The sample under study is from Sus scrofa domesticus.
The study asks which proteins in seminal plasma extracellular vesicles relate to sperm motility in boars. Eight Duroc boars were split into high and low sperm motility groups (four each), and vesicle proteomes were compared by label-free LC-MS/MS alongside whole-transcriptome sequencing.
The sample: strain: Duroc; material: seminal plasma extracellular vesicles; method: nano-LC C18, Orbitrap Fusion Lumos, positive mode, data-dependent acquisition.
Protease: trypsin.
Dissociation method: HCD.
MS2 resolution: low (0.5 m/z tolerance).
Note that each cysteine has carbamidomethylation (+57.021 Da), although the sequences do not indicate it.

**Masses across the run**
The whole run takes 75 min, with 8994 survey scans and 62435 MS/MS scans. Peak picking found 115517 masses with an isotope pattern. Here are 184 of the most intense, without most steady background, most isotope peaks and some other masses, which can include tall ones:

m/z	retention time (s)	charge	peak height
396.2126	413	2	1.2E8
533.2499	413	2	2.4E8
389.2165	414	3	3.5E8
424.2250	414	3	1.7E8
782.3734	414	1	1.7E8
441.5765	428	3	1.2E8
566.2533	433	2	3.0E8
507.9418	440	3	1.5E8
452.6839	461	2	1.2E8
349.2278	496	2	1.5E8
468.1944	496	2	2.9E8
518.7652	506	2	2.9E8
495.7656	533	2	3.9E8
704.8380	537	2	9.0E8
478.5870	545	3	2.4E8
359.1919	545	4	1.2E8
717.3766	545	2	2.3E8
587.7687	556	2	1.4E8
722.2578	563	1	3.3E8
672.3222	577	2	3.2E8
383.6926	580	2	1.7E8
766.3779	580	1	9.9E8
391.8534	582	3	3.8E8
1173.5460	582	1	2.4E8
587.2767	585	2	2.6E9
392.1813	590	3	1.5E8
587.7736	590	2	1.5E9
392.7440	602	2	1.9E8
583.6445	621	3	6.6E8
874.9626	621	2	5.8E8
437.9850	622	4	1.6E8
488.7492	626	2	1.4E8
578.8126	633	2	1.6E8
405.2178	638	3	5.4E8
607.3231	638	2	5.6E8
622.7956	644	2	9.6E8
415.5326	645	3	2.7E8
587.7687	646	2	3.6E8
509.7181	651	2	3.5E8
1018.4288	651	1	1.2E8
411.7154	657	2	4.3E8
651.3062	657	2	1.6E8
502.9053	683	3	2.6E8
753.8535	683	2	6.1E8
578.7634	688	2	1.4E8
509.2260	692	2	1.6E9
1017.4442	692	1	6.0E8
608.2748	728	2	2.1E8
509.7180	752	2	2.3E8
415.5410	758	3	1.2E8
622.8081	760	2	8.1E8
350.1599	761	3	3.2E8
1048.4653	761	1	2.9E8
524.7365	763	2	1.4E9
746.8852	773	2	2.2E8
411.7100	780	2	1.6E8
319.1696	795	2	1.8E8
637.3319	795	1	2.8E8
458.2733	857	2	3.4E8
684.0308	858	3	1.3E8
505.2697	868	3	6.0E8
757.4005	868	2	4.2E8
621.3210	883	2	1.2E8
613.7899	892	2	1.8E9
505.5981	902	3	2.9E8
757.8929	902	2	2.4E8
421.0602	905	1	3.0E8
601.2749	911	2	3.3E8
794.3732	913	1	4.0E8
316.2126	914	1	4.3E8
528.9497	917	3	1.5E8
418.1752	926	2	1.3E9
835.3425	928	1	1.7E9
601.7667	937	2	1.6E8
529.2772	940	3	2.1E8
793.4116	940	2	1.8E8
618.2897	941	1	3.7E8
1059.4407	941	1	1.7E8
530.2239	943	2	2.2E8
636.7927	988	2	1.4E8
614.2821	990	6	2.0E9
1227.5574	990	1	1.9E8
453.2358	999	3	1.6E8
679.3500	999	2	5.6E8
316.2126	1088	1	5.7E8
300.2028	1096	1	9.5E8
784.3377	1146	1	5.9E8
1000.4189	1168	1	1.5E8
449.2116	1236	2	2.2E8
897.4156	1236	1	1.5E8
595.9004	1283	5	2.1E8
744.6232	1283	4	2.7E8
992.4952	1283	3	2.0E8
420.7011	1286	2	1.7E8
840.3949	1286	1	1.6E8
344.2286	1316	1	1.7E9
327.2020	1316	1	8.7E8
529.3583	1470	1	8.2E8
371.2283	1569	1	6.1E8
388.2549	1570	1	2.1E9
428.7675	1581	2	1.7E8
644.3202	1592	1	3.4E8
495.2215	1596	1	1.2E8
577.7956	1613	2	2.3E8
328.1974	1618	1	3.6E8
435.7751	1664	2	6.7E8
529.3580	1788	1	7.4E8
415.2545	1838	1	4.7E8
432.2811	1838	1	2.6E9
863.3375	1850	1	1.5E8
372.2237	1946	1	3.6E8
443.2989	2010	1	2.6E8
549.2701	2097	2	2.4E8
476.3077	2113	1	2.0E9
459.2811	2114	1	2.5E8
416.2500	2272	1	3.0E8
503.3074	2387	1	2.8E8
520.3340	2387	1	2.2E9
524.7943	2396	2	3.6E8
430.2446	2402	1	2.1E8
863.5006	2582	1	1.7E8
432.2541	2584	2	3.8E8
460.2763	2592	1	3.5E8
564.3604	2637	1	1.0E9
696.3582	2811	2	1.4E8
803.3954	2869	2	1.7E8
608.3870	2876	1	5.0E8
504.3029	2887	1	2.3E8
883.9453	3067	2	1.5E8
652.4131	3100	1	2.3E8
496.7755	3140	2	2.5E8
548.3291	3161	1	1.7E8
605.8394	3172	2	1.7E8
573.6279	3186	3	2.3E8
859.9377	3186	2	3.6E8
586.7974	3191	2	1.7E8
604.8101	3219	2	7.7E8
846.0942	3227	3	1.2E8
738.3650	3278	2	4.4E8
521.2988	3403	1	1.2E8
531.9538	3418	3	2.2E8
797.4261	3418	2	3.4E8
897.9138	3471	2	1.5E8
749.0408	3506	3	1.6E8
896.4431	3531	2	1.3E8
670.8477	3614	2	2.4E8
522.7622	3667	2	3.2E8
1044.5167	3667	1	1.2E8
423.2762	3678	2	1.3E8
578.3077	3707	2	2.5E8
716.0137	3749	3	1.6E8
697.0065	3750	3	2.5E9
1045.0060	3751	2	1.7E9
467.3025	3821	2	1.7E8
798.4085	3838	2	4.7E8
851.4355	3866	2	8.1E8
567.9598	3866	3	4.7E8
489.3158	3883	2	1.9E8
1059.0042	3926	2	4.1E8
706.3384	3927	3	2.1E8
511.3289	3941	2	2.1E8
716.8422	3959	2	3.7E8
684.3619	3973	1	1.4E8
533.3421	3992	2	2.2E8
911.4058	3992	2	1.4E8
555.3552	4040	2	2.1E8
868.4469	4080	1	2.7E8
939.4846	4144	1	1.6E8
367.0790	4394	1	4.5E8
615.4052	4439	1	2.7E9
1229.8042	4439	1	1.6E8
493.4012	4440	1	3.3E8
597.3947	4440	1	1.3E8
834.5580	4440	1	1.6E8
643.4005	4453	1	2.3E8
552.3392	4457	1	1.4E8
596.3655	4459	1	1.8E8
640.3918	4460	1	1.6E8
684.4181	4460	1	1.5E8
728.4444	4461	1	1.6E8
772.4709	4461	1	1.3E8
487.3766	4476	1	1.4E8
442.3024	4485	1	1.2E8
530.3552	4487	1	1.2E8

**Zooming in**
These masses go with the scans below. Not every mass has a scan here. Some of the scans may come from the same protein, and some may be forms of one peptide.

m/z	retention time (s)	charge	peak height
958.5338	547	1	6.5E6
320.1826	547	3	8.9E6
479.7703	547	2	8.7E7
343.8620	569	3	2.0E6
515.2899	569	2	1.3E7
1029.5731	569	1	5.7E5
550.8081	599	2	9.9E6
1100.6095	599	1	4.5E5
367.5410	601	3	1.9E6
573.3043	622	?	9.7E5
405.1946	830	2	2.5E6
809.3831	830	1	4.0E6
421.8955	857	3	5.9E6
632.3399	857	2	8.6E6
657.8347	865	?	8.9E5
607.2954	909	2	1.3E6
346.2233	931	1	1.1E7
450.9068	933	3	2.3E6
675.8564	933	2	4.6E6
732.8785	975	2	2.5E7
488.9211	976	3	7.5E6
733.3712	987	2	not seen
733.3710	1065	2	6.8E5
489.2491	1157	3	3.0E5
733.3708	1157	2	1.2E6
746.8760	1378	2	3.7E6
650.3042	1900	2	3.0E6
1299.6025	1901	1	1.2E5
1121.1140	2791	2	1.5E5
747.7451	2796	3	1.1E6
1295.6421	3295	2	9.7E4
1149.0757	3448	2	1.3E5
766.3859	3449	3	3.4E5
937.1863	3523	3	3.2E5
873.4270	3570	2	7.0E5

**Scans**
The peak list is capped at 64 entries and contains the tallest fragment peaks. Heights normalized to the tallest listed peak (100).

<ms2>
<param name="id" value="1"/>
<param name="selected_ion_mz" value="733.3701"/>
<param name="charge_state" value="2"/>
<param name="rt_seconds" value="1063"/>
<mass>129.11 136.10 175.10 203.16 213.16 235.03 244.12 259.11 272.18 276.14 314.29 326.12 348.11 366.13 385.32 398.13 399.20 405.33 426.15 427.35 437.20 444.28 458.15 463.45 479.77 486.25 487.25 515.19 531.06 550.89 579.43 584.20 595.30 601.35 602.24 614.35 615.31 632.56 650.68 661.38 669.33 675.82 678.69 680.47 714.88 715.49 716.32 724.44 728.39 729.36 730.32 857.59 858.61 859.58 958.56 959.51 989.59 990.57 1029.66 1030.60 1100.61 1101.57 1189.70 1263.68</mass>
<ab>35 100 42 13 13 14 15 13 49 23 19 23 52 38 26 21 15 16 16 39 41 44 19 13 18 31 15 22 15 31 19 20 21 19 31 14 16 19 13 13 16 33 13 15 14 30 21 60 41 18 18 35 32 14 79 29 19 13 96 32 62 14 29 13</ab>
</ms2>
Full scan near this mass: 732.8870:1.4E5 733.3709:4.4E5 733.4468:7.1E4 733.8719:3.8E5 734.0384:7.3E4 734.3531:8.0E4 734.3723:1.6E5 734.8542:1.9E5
Assignments:
immonium Y	136.10
y1 or a2	175.10
b2	203.16
y2	272.18
b3-18	348.11
b3	366.13
y3	385.32
b4	437.20
y8^2+	479.77
y4	486.25
y10^2+	550.89
y5	614.35
y11^2+	632.56
y12^2+	675.82
p-18^2+	724.44
y6	728.39
y6 13C	729.36
y7	857.59
y8	958.56
y8 13C	959.51
y9	1029.66
y9 13C	1030.60
y10	1100.61
y10 13C	1101.57
y11	1263.68
Possible sequences:
#1 N[+0.9840]SYAATENKTLPR (prob. 0.99)

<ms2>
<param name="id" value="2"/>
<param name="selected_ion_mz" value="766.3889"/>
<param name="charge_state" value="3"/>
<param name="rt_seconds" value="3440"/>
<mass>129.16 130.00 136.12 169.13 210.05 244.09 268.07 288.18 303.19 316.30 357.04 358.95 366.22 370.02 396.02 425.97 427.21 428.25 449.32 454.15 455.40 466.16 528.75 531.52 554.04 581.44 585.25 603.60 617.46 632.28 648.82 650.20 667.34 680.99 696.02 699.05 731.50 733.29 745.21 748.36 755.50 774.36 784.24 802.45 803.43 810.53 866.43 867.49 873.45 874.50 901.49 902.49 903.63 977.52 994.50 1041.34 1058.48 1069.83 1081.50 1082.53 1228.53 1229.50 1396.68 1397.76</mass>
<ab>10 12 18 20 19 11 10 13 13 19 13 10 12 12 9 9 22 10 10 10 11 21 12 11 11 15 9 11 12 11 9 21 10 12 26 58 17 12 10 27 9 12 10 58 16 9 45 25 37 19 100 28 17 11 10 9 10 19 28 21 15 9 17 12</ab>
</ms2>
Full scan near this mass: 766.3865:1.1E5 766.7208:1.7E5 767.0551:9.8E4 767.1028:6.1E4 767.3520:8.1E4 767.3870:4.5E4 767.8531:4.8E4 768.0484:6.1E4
Assignments:
immonium Y	136.12
y3	303.19
b6^2+	366.22
y4-17	449.32
y4	466.16
y5	581.44
b5	632.28
y12^2+	650.20
y13^2+	699.05
b6	731.50
b14^2+	745.21
y14^2+	748.36
b7	802.45
b7 13C	803.43
y8	866.43
y8 13C	867.49
a8	873.45
b8	901.49
b8 13C	902.49
y9-17	977.52
y9	994.50
y10	1081.50
y10 13C	1082.53
y11	1228.53
y11 13C	1229.50
y13	1396.68
y13 13C	1397.76
Possible sequences:
#1 QRPYSVAVPAFSQGLDDYGAR (prob. 0.90)

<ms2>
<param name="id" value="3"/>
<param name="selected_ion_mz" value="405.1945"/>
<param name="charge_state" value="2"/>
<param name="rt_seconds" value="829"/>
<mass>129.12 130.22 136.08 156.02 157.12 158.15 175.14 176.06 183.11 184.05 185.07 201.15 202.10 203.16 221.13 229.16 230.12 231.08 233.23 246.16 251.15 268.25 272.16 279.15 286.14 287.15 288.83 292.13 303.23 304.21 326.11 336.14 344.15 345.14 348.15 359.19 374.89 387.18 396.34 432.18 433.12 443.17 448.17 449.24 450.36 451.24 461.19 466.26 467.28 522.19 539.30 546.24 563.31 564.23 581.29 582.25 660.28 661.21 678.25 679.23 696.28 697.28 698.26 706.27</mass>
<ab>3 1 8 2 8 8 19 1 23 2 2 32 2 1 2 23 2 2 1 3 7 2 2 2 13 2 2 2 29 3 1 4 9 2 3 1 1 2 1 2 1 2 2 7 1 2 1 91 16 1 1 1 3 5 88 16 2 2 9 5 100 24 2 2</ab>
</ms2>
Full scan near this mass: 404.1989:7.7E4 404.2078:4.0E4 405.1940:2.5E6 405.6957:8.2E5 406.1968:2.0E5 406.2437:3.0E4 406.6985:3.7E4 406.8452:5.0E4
Against scan 2, the neutral mass is about 1487.77 Da lighter. The peaks in common include that scan's y3, y4 and y5.
Assignments:
immonium Y	136.08
y1-18	157.12
y1-17	158.15
y1	175.14
a2	201.15
b2	229.16
y2	246.16
y3-17	286.14
y3	303.23
b3	344.15
y4-17	449.24
y4-17 13C	450.36
y4	466.26
y4 13C	467.28
y5-18	563.31
y5	581.29
y5 13C	582.25
y6-18	678.25
y6	696.28
y6 13C	697.28
Possible sequences:
#1 LDDYGAR (prob. 0.99)

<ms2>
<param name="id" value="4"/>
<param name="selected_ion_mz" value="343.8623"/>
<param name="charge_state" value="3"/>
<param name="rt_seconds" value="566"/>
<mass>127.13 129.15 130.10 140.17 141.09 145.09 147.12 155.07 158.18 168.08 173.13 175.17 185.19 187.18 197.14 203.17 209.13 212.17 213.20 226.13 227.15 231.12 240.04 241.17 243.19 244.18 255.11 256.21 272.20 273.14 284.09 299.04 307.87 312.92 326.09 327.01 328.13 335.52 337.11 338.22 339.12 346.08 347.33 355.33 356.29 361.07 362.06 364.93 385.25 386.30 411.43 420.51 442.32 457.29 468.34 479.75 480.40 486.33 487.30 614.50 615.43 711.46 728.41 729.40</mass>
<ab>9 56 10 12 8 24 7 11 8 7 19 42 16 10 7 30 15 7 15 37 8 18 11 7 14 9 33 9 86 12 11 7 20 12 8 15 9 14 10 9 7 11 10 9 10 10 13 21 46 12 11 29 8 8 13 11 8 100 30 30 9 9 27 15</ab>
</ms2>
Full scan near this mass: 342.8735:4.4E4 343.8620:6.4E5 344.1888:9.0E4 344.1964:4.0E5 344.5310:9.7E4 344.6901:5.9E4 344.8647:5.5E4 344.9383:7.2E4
Compared with scan 1, this peptide measures about 436.16 Da lighter. Recurring here: that scan's y2, y3, y4, y5, y6 and y8^2+.
Assignments:
a2	145.09
b2-18	155.07
y1-17	158.18
b2	173.13
y1	175.17
y2	272.20
y5^2+	307.87
y6^2+	364.93
y3	385.25
y3 13C	386.30
y8^2+	479.75
y4	486.33
y4 13C	487.30
y5	614.50
y5 13C	615.43
y6	728.41
y6 13C	729.40
Possible sequences:
#1 ATENKTLPR (prob. 0.99)

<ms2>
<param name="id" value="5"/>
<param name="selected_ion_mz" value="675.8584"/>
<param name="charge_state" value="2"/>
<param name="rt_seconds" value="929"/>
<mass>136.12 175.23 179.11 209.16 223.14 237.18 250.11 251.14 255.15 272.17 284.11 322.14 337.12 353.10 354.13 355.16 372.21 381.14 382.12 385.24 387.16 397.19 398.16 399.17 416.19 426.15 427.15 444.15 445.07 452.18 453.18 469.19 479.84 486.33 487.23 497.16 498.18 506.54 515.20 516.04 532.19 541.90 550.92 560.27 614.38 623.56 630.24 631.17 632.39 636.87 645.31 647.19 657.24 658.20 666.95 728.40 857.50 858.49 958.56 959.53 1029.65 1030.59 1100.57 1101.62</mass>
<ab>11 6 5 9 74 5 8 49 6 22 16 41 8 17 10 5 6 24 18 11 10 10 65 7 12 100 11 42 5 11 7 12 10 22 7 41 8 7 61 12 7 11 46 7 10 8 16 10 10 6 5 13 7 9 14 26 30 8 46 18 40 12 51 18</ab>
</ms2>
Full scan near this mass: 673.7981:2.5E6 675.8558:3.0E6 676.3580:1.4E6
Compared with scan 4, this peptide measures about 321.14 Da heavier. Recurring here: scan 4's y1, y2, y3, y4, y5, y6 and y8^2+.
Assignments:
immonium Y	136.12
y1	175.23
a2	223.14
b2	251.14
y2-17	255.15
y2	272.17
b3	322.14
y3	385.24
y8^2+	479.84
y4	486.33
y4 13C	487.23
y9^2+	515.20
y10^2+	550.92
y5	614.38
p-18^2+	666.95
y6	728.40
y7	857.50
y7 13C	858.49
y8	958.56
y8 13C	959.53
y9	1029.65
y9 13C	1030.59
y10	1100.57
y10 13C	1101.62
Possible sequences:
#1 SYAATENKTLPR (prob. 0.99)

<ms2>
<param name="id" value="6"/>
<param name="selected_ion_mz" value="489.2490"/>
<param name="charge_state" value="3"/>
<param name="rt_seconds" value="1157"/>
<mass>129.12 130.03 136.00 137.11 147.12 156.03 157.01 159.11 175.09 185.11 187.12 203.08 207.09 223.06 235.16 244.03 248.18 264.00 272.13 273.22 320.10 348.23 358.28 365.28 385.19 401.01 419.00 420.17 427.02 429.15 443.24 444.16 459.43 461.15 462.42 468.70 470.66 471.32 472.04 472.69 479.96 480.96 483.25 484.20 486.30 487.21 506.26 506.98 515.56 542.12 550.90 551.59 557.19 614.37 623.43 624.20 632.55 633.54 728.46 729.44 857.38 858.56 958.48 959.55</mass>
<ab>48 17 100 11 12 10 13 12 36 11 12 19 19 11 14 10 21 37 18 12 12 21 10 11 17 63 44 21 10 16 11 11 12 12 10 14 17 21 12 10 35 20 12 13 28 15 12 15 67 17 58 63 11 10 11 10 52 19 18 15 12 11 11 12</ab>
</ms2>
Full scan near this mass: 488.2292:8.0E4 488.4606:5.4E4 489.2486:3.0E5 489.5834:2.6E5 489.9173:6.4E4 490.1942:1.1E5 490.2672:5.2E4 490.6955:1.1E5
The same neutral mass as scan 1, in a different charge state, but 2 min later. The peaks in common include that scan's y4, y5, y6, y7, y8, y8^2+, y10^2+ and y11^2+.
Assignments:
immonium Y	136.00
y1	175.09
b2	203.08
y2	272.13
y3	385.19
y7^2+	429.15
y8^2+	479.96
p-18^3+	483.25
y4	486.30
y9^2+	515.56
y10^2+	550.90
y5	614.37
y11^2+	632.55
y6	728.46
y7	857.38
y8	958.48
Possible sequences:
#1 N[+0.9840]SYAATENKTLPR (prob. 0.95)

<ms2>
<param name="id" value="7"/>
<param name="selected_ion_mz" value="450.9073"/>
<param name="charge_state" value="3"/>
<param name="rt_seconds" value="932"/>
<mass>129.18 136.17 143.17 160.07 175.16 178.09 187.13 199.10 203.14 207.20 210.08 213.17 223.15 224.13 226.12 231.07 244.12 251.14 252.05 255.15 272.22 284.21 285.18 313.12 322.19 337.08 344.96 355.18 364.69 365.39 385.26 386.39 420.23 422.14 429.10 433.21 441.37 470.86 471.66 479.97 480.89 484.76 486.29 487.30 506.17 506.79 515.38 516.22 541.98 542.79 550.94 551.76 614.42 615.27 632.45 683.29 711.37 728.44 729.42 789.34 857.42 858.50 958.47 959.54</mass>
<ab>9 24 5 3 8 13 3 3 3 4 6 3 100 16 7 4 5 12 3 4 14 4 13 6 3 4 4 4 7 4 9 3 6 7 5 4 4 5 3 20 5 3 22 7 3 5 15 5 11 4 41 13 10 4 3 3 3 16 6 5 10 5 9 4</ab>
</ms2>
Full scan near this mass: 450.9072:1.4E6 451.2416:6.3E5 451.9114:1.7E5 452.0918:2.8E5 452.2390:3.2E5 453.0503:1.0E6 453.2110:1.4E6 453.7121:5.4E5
The same neutral mass as scan 5, in a different charge state and at about the same time. The peaks in common include scan 5's y4, y5, y6, y7, y8, y8^2+, y9^2+ and y10^2+.
Assignments:
immonium Y	136.17
y1	175.16
a2	223.15
b2	251.14
y2-17	255.15
y2	272.22
b3	322.19
y6^2+	364.69
y3	385.26
y3 13C	386.39
b8^2+	433.21
y8^2+	479.97
y4	486.29
y4 13C	487.30
y9^2+	515.38
y10-18^2+	541.98
y10^2+	550.94
y5	614.42
y5 13C	615.27
y11^2+	632.45
y6	728.44
y6 13C	729.42
y7	857.42
y7 13C	858.50
y8	958.47
y8 13C	959.54
Possible sequences:
#1 SYAATENKTLPR (prob. 0.99)

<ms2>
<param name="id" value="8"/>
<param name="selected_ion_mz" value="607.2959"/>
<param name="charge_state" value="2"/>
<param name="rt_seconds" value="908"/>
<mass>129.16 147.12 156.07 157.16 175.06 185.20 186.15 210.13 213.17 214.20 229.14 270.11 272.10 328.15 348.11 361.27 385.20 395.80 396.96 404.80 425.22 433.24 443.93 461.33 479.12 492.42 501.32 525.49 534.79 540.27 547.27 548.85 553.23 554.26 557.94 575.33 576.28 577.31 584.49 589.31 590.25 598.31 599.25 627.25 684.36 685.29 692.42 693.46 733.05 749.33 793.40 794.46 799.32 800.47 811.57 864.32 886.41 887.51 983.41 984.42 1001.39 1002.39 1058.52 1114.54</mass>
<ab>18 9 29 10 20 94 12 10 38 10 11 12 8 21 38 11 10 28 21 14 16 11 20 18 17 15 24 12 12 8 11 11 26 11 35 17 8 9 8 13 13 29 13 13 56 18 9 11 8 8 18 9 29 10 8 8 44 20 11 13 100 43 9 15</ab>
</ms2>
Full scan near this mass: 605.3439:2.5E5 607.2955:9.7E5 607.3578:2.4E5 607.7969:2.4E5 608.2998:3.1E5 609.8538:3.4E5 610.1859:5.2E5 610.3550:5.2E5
Assignments:
y1	156.07
a2	185.20
b2	213.17
b3	328.15
y3	425.22
y8^2+	443.93
y9^2+	501.32
y4	540.27
y10^2+	557.94
p-18^2+	598.31
y5	627.25
y6	684.36
y6 13C	685.29
y7	799.32
y7 13C	800.47
y8	886.41
y8 13C	887.51
y9-18	983.41
y9-17	984.42
y9	1001.39
y9 13C	1002.39
b10	1058.52
y10	1114.54
Possible sequences:
#1 VLDSDGSDRLH (prob. 0.99)

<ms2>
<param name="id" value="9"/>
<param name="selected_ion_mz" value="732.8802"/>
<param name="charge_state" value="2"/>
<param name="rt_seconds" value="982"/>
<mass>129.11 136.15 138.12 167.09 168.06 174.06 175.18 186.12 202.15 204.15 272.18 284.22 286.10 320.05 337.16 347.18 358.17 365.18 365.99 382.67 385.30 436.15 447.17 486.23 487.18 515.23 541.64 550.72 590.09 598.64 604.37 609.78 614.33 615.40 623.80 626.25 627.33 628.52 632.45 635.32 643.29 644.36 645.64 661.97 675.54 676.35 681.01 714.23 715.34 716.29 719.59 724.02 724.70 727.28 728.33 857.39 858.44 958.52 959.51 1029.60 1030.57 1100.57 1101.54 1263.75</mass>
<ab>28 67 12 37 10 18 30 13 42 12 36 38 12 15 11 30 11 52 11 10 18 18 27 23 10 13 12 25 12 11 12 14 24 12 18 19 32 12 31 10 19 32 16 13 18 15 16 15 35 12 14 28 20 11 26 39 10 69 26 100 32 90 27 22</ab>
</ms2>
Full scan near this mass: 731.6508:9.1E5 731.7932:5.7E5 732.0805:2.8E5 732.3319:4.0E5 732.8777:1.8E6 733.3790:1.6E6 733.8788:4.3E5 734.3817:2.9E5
Compared with scan 6, the neutral mass is about 0.98 Da lighter. Recurring here: scan 6's y4, y5, y6, y7, y8, y9^2+, y10^2+ and y11^2+.
Assignments:
immonium Y	136.15
a2	174.06
y1	175.18
b2	202.15
y2	272.18
a3	337.16
b3-18	347.18
b3	365.18
b3 13C	365.99
y3	385.30
b4	436.15
y4	486.23
y4 13C	487.18
y9^2+	515.23
y10^2+	550.72
y5	614.33
y5 13C	615.40
y11^2+	632.45
p-18^2+	724.02
y6	728.33
y7	857.39
y7 13C	858.44
y8	958.52
y8 13C	959.51
y9	1029.60
y9 13C	1030.57
y10	1100.57
y10 13C	1101.54
y11	1263.75
Possible sequences:
#1 NSYAATENKTLPR (prob. 0.99)

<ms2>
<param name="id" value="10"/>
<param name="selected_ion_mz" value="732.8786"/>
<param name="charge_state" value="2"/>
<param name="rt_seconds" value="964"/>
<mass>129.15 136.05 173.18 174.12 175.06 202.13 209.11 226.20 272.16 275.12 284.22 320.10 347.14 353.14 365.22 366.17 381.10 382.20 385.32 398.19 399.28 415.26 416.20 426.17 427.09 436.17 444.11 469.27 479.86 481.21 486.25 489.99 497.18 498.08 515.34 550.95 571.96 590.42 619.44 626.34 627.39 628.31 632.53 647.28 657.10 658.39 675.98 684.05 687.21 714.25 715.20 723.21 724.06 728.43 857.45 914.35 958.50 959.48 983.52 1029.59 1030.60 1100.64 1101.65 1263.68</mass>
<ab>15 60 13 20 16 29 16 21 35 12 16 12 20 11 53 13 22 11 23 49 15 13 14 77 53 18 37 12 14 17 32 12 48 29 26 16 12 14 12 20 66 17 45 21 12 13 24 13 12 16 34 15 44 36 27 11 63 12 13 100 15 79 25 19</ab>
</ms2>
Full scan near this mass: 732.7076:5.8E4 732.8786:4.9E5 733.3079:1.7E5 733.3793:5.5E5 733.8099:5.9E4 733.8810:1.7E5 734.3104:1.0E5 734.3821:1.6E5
Same precursor as scan 9 and at about the same time. The peaks in common include that scan's y7, y8, y9, y9^2+, y10, y10^2+, y11 and y11^2+.
Assignments:
immonium Y	136.05
a2	174.12
b2	202.13
y2	272.16
b3-18	347.14
b3	365.22
b3 13C	366.17
y3	385.32
b4	436.17
y4-17	469.27
y8^2+	479.86
y4	486.25
y9^2+	515.34
y10^2+	550.95
y11^2+	632.53
y12^2+	675.98
p-18^2+	724.06
y6	728.43
y7	857.45
y8	958.50
y8 13C	959.48
y9	1029.59
y9 13C	1030.60
y10	1100.64
y10 13C	1101.65
y11	1263.68
Possible sequences:
#1 NSYAATENKTLPR (prob. 0.99)

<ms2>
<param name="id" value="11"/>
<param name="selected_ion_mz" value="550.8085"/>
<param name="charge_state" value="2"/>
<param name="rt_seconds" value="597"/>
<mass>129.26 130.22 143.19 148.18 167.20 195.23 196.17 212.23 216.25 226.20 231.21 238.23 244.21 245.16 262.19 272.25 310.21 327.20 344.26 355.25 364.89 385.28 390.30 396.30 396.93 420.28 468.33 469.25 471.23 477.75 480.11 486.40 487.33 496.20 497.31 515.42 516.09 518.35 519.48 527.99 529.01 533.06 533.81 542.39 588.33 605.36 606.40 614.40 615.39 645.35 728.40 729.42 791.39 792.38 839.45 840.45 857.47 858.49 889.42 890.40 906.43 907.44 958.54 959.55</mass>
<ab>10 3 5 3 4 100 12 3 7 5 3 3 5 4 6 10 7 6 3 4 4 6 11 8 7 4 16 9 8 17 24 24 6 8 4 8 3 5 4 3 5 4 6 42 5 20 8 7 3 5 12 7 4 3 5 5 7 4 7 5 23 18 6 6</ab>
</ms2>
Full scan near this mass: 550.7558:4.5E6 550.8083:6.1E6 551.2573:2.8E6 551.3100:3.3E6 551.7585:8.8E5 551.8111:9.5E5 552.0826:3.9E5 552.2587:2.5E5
Against scan 4, the neutral mass is about 71.04 Da heavier. Shared peaks include that scan's y2, y3, y4, y5, y6 and y8^2+. Shifted by that mass: that scan's b2 to 244.21 (b3 here).
Assignments:
b2	143.19
a3	216.25
b3-18	226.20
b3	244.21
y2	272.25
b4-18	355.25
y3	385.28
y4-18	468.33
y8^2+	480.11
y4	486.40
y5	614.40
y6	728.40
y6 13C	729.42
y7-18	839.45
y7	857.47
y7 13C	858.49
y8	958.54
Possible sequences:
#1 AATENKTLPR (prob. 0.99)

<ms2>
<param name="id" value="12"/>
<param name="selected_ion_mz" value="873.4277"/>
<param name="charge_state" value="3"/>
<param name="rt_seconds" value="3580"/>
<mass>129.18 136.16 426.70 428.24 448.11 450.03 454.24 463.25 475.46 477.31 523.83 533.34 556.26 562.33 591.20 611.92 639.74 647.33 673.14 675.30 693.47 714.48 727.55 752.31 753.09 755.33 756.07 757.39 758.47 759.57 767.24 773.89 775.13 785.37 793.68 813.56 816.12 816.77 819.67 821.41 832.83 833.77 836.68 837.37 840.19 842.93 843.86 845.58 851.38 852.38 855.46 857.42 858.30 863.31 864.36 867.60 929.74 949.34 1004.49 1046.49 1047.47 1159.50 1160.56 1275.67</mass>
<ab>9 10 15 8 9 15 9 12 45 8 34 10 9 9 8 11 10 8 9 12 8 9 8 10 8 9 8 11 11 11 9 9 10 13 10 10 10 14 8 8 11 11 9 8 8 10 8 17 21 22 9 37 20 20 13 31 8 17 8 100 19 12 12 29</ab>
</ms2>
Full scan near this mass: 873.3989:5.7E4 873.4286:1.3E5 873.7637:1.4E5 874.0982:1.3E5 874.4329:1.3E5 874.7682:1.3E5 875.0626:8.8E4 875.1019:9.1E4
Assignments:
immonium Y	136.16
y8^2+	426.70
b5	448.11
y9^2+	475.46
y5	477.31
y10^2+	523.83
b6	562.33
a7	647.33
b7	675.30
y7	755.33
y8	852.38
p-18^3+	867.60
y9	949.34
y10	1046.49
y10 13C	1047.47
y11	1159.50
b11	1160.56
b12	1275.67
Possible sequences:
#1 [+27.9949]-SSSTGNLLDKEDLALPPPDYGSASR (prob. 0.80)

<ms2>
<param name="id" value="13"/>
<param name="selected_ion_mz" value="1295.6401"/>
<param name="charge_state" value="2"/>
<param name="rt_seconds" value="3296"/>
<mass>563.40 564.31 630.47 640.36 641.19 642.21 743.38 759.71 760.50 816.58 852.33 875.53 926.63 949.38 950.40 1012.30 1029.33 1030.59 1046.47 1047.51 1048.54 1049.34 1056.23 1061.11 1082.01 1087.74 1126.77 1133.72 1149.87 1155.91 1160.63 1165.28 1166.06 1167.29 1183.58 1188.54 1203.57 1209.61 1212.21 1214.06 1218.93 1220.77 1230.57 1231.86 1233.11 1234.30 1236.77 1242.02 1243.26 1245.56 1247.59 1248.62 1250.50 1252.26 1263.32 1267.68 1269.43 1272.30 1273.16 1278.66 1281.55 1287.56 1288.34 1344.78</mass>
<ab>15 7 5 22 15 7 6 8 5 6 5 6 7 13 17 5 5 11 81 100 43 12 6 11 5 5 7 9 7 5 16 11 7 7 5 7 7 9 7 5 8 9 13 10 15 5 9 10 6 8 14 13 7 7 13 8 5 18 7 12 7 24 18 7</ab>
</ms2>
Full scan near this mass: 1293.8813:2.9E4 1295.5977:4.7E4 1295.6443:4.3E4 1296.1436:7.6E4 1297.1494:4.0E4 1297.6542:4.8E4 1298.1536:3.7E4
Assignments:
y6	640.36
b8-17	743.38
y8	852.33
b9	875.53
y9	949.38
y10	1046.47
y22^2+ or b23^2+	1165.28
y12	1230.57
b12	1247.59
b12 13C	1248.62
y24^2+	1252.26
Possible sequences:
#1 SSSTGNLLDKEDLALPPPDYGSASR (prob. 0.90)

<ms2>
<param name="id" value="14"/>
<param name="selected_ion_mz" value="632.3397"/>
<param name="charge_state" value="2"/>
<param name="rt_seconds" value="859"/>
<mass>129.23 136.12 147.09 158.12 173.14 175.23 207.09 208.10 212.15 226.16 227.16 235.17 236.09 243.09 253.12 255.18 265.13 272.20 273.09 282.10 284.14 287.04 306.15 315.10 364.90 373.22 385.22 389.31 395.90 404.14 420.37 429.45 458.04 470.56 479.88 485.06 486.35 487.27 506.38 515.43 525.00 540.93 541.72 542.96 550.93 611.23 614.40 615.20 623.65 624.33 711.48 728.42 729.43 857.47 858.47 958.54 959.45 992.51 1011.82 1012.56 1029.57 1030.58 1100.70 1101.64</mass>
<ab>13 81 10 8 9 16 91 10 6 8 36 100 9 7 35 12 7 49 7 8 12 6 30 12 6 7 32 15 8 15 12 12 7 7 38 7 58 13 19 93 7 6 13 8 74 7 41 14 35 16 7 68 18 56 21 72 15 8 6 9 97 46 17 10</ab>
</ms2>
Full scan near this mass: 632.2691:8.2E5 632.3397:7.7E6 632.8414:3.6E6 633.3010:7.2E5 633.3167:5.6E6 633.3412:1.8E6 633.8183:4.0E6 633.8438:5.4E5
Compared with scan 7, the neutral mass is about 87.04 Da lighter. Shared peaks include that scan's y5, y6, y6^2+, y7, y8, y8^2+, y9^2+ and y10^2+. Moved by the same mass: that scan's b3 to 235.17 (b2 here).
Assignments:
y1-17	158.12
y1	175.23
a2	207.09
b2	235.17
y2-17	255.18
y2	272.20
b3	306.15
y6^2+	364.90
y3	385.22
b4-18	389.31
y7-18^2+	420.37
y7^2+	429.45
y8^2+	479.88
y4	486.35
y4 13C	487.27
y9-18^2+	506.38
y9^2+	515.43
y10^2+	550.93
y5	614.40
y5 13C	615.20
p-18^2+	623.65
y6-17	711.48
y6	728.42
y6 13C	729.43
y7	857.47
y7 13C	858.47
y8	958.54
y8 13C	959.45
b9	992.51
y9-17	1012.56
y9	1029.57
y9 13C	1030.58
y10	1100.70
y10 13C	1101.64
Possible sequences:
#1 YAATENKTLPR (prob. 0.99)

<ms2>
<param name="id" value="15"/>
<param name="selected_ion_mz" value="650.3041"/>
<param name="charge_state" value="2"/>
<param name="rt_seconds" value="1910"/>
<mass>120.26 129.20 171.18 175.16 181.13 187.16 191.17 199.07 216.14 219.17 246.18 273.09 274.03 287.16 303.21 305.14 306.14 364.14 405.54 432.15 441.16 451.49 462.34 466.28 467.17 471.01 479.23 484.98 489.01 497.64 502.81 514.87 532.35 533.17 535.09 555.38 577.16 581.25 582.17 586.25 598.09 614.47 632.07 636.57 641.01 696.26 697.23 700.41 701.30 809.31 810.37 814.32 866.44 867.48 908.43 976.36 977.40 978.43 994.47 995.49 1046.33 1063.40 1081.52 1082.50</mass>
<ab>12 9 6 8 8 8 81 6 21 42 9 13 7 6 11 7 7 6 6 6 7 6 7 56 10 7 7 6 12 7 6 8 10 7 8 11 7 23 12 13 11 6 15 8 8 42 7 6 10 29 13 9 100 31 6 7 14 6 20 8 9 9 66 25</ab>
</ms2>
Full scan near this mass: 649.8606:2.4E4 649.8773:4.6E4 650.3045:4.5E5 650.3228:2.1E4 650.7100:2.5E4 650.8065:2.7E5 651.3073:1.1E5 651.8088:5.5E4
Compared with scan 3, this peptide measures about 490.22 Da heavier. Recurring here: scan 3's y1, y2, y3, y4, y5 and y6.
Assignments:
immonium F	120.26
y1	175.16
a2	191.17
b2	219.17
y2	246.18
y3	303.21
b3	306.14
y4	466.28
y4 13C	467.17
y10-18^2+	532.35
y5	581.25
y5 13C	582.17
b6-18	586.25
y6	696.26
y6 13C	697.23
b7-18	701.30
y7	809.31
y7 13C	810.37
y8	866.44
y8 13C	867.48
y9-17	977.40
y9-17 13C	978.43
y9	994.47
y9 13C	995.49
y10-18	1063.40
y10	1081.52
y10 13C	1082.50
Possible sequences:
#1 AFSQGLDDYGAR (prob. 0.99)

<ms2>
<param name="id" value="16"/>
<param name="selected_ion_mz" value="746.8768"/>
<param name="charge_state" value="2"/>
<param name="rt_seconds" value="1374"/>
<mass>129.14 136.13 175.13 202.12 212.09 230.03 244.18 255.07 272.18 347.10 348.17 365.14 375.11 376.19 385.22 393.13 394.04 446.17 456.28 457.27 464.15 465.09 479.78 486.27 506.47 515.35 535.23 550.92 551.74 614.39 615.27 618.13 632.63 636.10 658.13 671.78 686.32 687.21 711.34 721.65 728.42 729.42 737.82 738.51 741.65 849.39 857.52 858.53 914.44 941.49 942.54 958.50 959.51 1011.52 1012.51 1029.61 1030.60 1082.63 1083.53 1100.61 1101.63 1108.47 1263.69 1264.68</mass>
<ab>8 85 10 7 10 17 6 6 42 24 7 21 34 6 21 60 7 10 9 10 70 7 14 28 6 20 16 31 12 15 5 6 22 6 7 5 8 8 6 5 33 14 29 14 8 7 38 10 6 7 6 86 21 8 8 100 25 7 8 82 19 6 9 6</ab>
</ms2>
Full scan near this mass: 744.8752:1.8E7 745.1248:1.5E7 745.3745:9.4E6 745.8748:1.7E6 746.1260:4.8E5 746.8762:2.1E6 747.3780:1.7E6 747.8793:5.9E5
Compared with scan 9, this peptide measures about 27.99 Da heavier. The peaks in common include scan 9's y7, y8, y9, y9^2+, y10, y10^2+, y11 and y11^2+. Moved by the same mass: scan 9's b2 to 230.03, b3 to 393.13, b4 to 464.15.
Assignments:
immonium Y	136.13
y1	175.13
a2	202.12
b2-18	212.09
b2	230.03
y2-17	255.07
y2	272.18
a3	365.14
b3-18	375.11
y3	385.22
b3	393.13
b3 13C	394.04
b4-18	446.17
b4	464.15
b4 13C	465.09
y8^2+	479.78
y4	486.27
y9^2+	515.35
b5	535.23
y10^2+	550.92
y5	614.39
y5 13C	615.27
b6-18	618.13
y11^2+	632.63
b6	636.10
y6-17	711.34
y6	728.42
y6 13C	729.42
p-18^2+	737.82
y7	857.52
y7 13C	858.53
y8-17	941.49
y8	958.50
y8 13C	959.51
y9-18	1011.52
y9-17	1012.51
y9	1029.61
y9 13C	1030.60
y10-18	1082.63
y10-17	1083.53
y10	1100.61
y10 13C	1101.63
b10	1108.47
y11	1263.69
y11 13C	1264.68
Possible sequences:
#1 [+27.9949]-NSYAATENKTLPR (prob. 0.90)

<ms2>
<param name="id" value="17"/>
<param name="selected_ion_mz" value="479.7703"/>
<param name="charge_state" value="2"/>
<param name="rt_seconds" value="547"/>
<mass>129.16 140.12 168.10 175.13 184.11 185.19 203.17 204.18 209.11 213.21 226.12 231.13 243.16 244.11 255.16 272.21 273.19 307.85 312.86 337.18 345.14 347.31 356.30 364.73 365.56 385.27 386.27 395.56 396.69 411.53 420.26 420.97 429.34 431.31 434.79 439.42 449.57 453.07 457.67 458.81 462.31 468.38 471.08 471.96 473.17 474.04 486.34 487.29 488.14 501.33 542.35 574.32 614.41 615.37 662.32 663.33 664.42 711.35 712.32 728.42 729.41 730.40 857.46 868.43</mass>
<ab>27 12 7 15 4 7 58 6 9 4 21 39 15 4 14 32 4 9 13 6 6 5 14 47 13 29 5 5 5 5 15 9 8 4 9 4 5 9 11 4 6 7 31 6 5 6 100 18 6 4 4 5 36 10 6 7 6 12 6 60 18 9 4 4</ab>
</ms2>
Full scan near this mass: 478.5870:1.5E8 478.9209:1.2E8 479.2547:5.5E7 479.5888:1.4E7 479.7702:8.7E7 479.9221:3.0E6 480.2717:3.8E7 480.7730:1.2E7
Compared with scan 4, this peptide measures about 71.04 Da lighter. Recurring here: scan 4's y1, y2, y3, y4, y5, y5^2+, y6 and y6^2+.
Assignments:
y1	175.13
a2	203.17
b2-18	213.21
b2	231.13
y2-17	255.16
y2	272.21
y5^2+	307.85
b3	345.14
y6^2+	364.73
y3	385.27
y3 13C	386.27
y7-18^2+	420.26
y7^2+	429.34
y4-18	468.38
p-18^2+	471.08
y4	486.34
y4 13C	487.29
b5	574.32
y5	614.41
y5 13C	615.37
y6-17	711.35
y6-17 13C	712.32
y6	728.42
y6 13C	729.41
y7	857.46
Possible sequences:
#1 TENKTLPR (prob. 0.99)

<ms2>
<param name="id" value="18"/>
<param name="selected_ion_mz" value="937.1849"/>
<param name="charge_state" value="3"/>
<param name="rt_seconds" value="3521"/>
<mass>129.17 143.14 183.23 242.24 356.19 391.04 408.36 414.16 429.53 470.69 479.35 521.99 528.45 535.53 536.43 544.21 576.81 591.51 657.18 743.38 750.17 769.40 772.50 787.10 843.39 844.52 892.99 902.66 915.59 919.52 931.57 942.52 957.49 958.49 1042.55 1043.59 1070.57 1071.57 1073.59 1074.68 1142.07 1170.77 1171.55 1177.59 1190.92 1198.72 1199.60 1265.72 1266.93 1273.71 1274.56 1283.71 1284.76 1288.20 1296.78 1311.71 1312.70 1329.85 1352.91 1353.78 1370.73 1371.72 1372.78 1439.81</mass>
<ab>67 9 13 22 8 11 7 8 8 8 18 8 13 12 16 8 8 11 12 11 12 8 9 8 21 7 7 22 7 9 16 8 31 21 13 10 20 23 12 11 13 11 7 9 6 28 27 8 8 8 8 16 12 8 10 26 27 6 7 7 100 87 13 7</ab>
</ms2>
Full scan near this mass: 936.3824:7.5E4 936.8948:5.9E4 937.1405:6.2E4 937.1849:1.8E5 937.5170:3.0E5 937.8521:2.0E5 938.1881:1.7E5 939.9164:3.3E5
Assignments:
a2	143.14
b4	414.16
b9^2+	479.35
y7	743.38
y14^2+	750.17
b14^2+	769.40
b7	772.50
b8	843.39
b8 13C	844.52
b17^2+	919.52
p-18^3+	931.57
b9	957.49
b9 13C	958.49
a10	1042.55
b10	1070.57
y10	1073.59
y21^2+	1142.07
b11 or y22^2+	1198.72
y12	1273.71
y12 13C	1274.56
a12	1283.71
b12	1311.71
b25^2+	1352.91
y13-17	1353.78
y13	1370.73
y13 13C	1371.72
b13	1439.81
Possible sequences:
#1 AVSRNPFANIQLKPTVTNDRSAPLLS (prob. 0.99)

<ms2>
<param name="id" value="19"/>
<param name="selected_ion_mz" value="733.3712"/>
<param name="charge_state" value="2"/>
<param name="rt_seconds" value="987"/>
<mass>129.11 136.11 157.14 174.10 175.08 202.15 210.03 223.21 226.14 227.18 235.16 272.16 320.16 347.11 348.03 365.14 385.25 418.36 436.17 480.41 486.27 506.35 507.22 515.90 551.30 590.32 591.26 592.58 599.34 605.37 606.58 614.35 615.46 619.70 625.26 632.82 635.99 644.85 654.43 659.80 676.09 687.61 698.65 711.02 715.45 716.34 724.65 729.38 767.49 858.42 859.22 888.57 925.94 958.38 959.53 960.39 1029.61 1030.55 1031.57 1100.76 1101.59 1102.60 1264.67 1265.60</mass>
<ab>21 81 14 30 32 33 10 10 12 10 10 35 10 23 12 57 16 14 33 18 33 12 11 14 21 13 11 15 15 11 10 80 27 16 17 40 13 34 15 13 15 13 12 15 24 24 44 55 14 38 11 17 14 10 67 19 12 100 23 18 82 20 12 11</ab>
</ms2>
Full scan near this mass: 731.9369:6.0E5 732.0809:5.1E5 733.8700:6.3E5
Same precursor as scan 1. A modification may sit on another residue here, which would move the fragments between the two sites. Shared peaks include scan 1's y2, y3, y4, y5, y10^2+ and y11^2+.
Assignments:
immonium Y	136.11
y1-18	157.14
a2	174.10
y1	175.08
b2	202.15
y2	272.16
b3-18	347.11
b3	365.14
y3	385.25
b4	436.17
y8^2+	480.41
y4	486.27
b5	507.22
y9^2+	515.90
y10^2+	551.30
b6-18	590.32
y5	614.35
y5 13C	615.46
y11^2+	632.82
p-18^2+	724.65
y6	729.38
y7	858.42
y8	959.53
y8 13C	960.39
y9	1030.55
y9 13C	1031.57
y10	1101.59
y10 13C	1102.60
y11	1264.67
y11 13C	1265.60
Possible sequences:
#1 NSYAATEN[+0.9840]KTLPR (prob. 0.99)

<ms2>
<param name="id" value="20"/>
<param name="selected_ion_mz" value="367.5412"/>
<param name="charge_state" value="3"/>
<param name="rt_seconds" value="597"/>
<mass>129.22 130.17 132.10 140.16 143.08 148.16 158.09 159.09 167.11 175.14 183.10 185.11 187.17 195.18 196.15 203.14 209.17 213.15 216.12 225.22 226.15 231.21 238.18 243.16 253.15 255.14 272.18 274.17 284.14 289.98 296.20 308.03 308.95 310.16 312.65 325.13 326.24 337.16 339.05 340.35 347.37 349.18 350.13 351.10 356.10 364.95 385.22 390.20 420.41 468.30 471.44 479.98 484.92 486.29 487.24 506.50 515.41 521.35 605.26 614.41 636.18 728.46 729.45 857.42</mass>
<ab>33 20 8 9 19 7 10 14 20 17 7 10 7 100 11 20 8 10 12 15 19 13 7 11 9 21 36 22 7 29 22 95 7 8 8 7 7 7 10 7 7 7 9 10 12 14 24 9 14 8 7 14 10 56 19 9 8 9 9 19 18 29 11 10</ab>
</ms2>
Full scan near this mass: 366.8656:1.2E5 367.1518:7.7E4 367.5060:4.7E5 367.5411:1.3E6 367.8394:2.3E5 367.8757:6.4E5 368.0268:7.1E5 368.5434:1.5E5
The same neutral mass as scan 11, at another charge and at about the same time. Shared peaks include scan 11's b2, y2, y3, y4, y5, y6, y7 and y8^2+.
Assignments:
b2	143.08
y1-17	158.09
y1	175.14
a3	216.12
b3-18	226.15
y2-17	255.14
y2	272.18
y5^2+ or b6^2+	308.03
y6^2+	364.95
y3	385.22
y4-18	468.30
y8^2+	479.98
y4	486.29
y9^2+	515.41
y5	614.41
y6	728.46
y6 13C	729.45
y7	857.42
Possible sequences:
#1 AATENKTLPR (prob. 0.99)

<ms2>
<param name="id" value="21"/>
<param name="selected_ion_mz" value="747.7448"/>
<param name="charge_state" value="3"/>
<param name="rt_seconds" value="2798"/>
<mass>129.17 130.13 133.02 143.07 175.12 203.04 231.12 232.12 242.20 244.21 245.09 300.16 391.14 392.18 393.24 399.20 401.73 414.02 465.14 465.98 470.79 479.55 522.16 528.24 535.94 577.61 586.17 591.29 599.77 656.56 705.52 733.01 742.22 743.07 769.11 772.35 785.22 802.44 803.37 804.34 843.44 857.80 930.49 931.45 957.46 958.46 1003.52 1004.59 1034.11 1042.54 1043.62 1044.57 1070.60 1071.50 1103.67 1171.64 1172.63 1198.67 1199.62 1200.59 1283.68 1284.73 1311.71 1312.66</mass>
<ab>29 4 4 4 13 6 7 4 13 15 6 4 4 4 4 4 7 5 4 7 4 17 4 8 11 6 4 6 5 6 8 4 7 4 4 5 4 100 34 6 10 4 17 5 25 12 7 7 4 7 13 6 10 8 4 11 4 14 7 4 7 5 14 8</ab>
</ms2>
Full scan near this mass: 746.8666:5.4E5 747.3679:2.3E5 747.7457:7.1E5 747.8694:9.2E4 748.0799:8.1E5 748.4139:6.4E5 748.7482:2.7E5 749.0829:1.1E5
Against scan 18, the neutral mass is about 568.32 Da lighter. The peaks in common include that scan's b7, b8, b9, b9^2+, b10, b12 and b14^2+. Shifted by that mass: that scan's y7 to 175.12 (y1 here), y13 to 802.44 (y7 here).
Assignments:
a2	143.07
y1	175.12
y7^2+	401.73
b9^2+	479.55
b5	528.24
b10^2+	535.94
b11^2+	599.77
b14^2+	769.11
b7	772.35
y7	802.44
y7 13C	803.37
b8	843.44
y8	930.49
y8 13C	931.45
b9	957.46
b9 13C	958.46
b19^2+	1034.11
y9	1043.62
y9 13C	1044.57
b10	1070.60
b10 13C	1071.50
y10	1171.64
y10 13C	1172.63
b11	1198.67
b11 13C	1199.62
b12	1311.71
b12 13C	1312.66
Possible sequences:
#1 AVSRNPFANIQLKPTVTNDR (prob. 0.99)

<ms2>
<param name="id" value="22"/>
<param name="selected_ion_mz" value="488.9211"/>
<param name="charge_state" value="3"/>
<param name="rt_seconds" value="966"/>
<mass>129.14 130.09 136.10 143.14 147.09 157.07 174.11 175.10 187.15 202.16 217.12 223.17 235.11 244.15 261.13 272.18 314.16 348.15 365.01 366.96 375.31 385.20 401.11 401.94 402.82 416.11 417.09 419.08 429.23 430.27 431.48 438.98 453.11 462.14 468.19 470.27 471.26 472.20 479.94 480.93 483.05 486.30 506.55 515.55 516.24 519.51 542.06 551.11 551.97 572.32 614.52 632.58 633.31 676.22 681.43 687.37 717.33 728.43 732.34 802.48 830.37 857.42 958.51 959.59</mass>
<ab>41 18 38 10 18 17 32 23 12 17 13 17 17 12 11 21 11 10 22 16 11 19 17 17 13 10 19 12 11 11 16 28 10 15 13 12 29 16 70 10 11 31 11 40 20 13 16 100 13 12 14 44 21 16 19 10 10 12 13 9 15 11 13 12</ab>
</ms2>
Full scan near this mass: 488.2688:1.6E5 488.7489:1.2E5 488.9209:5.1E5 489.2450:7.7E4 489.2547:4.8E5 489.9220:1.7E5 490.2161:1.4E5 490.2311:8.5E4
Same neutral mass as scan 10, in a different charge state and at about the same time. Recurring here: that scan's y4, y6, y7, y8, y8^2+, y9^2+, y10^2+ and y11^2+.
Assignments:
immonium Y	136.10
y1-18	157.07
a2	174.11
y1	175.10
b2	202.16
y2	272.18
b3-17	348.15
y6^2+ or b3	365.01
y3	385.20
y7^2+	429.23
y8^2+	479.94
p-18^3+	483.05
y4	486.30
y9^2+	515.55
y10^2+	551.11
y5	614.52
y11^2+	632.58
y6	728.43
y7	857.42
y8	958.51
Possible sequences:
#1 NSYAATENKTLPR (prob. 0.99)

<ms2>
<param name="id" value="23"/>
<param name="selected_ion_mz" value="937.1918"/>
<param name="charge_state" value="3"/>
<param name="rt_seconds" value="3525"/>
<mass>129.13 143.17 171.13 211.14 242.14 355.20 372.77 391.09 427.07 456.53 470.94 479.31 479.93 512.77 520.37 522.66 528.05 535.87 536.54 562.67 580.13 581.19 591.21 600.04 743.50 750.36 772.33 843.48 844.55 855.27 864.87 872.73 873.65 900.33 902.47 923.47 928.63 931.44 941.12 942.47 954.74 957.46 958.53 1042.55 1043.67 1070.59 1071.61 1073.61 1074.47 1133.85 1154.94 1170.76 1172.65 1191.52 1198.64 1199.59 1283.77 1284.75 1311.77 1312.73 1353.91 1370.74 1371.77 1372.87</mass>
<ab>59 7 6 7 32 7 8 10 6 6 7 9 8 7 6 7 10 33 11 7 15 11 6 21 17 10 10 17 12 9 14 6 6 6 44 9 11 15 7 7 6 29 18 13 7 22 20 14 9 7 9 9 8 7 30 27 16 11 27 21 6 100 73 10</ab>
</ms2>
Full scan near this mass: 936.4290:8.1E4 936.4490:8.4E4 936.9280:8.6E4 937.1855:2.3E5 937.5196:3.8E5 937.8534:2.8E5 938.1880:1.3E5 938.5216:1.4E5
Same precursor as scan 18 and at about the same time. Recurring here: that scan's b9, b9^2+, b10, b12, y7, y10, y13 and y14^2+.
Assignments:
a2	143.17
b2	171.13
b9^2+	479.31
b10^2+	535.87
b11^2+	600.04
y7	743.50
y14^2+	750.36
b7	772.33
b8	843.48
b24^3+	864.87
b25^3+	902.47
p-18^3+	931.44
b9	957.46
b9 13C	958.53
b10	1070.59
y10	1073.61
y10 13C	1074.47
y11	1172.65
b11 or y22^2+	1198.64
a12	1283.77
b12	1311.77
b12 13C	1312.73
y13	1370.74
y13 13C	1371.77
Possible sequences:
#1 AVSRNPFANIQLKPTVTNDRSAPLLS (prob. 0.90)

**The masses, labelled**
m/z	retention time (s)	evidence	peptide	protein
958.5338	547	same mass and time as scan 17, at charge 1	TENKTLPR	BAR/IMD domain-containing adapter protein 2 (A0A480HME1)
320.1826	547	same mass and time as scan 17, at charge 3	TENKTLPR	BAR/IMD domain-containing adapter protein 2 (A0A480HME1)
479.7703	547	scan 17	TENKTLPR	BAR/IMD domain-containing adapter protein 2 (A0A480HME1)
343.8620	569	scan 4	ATENKTLPR	BAR/IMD domain-containing adapter protein 2 (A0A480HME1)
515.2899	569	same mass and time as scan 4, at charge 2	ATENKTLPR	BAR/IMD domain-containing adapter protein 2 (A0A480HME1)
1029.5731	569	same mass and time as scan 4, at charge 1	ATENKTLPR	BAR/IMD domain-containing adapter protein 2 (A0A480HME1)
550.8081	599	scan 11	AATENKTLPR	BAR/IMD domain-containing adapter protein 2 (A0A480HME1)
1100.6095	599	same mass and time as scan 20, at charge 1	AATENKTLPR	BAR/IMD domain-containing adapter protein 2 (A0A480HME1)
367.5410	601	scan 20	AATENKTLPR	BAR/IMD domain-containing adapter protein 2 (A0A480HME1)
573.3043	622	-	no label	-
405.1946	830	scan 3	LDDYGAR	BAR/IMD domain-containing adapter protein 2 (A0A480HME1)
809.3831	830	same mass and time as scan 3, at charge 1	LDDYGAR	BAR/IMD domain-containing adapter protein 2 (A0A480HME1)
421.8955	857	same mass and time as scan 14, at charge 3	YAATENKTLPR	BAR/IMD domain-containing adapter protein 2 (A0A480HME1)
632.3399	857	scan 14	YAATENKTLPR	BAR/IMD domain-containing adapter protein 2 (A0A480HME1)
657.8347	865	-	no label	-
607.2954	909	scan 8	VLDSDGSDRLH	BAR/IMD domain-containing adapter protein 2 (A0A480HME1)
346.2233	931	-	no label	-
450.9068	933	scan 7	SYAATENKTLPR	BAR/IMD domain-containing adapter protein 2 (A0A480HME1)
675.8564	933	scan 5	SYAATENKTLPR	BAR/IMD domain-containing adapter protein 2 (A0A480HME1)
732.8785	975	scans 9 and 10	NSYAATENKTLPR	BAR/IMD domain-containing adapter protein 2 (A0A480HME1)
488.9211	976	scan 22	NSYAATENKTLPR	BAR/IMD domain-containing adapter protein 2 (A0A480HME1)
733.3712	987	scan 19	NSYAATEN[+0.9840]KTLPR	BAR/IMD domain-containing adapter protein 2 (A0A480HME1)
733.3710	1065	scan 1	N[+0.9840]SYAATENKTLPR	BAR/IMD domain-containing adapter protein 2 (A0A480HME1)
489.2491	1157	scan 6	N[+0.9840]SYAATENKTLPR	BAR/IMD domain-containing adapter protein 2 (A0A480HME1)
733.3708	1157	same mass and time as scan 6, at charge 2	N[+0.9840]SYAATENKTLPR	BAR/IMD domain-containing adapter protein 2 (A0A480HME1)
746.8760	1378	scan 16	[+27.9949]-NSYAATENKTLPR	BAR/IMD domain-containing adapter protein 2 (A0A480HME1)
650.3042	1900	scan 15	AFSQGLDDYGAR	BAR/IMD domain-containing adapter protein 2 (A0A480HME1)
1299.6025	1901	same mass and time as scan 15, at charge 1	AFSQGLDDYGAR	BAR/IMD domain-containing adapter protein 2 (A0A480HME1)
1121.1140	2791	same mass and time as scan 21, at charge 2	AVSRNPFANIQLKPTVTNDR	BAR/IMD domain-containing adapter protein 2 (A0A480HME1)
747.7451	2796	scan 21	AVSRNPFANIQLKPTVTNDR	BAR/IMD domain-containing adapter protein 2 (A0A480HME1)
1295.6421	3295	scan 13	SSSTGNLLDKEDLALPPPDYGSASR	BAR/IMD domain-containing adapter protein 2 (A0A480HME1)
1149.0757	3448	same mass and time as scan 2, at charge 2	QRPYSVAVPAFSQGLDDYGAR	BAR/IMD domain-containing adapter protein 2 (A0A480HME1)
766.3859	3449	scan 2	QRPYSVAVPAFSQGLDDYGAR	BAR/IMD domain-containing adapter protein 2 (A0A480HME1)
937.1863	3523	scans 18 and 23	AVSRNPFANIQLKPTVTNDRSAPLLS	BAR/IMD domain-containing adapter protein 2 (A0A480HME1)
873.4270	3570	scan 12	[+27.9949]-SSSTGNLLDKEDLALPPPDYGSASR (uncertain)	BAR/IMD domain-containing adapter protein 2 (A0A480HME1), if the peptide is right

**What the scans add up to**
- Scans 1, 2, 3, 4, 5, 6, 7, 8, 9, 10, 11, 13, 14, 15, 16, 17, 18, 19, 20, 21, 22 and 23: 13 peptides of BAR/IMD domain-containing adapter protein 2 (A0A480HME1). These scans cover residues 381-393, 464-474, 482-506 and 518-564 of its 564 residues. Scan 12 may belong here too.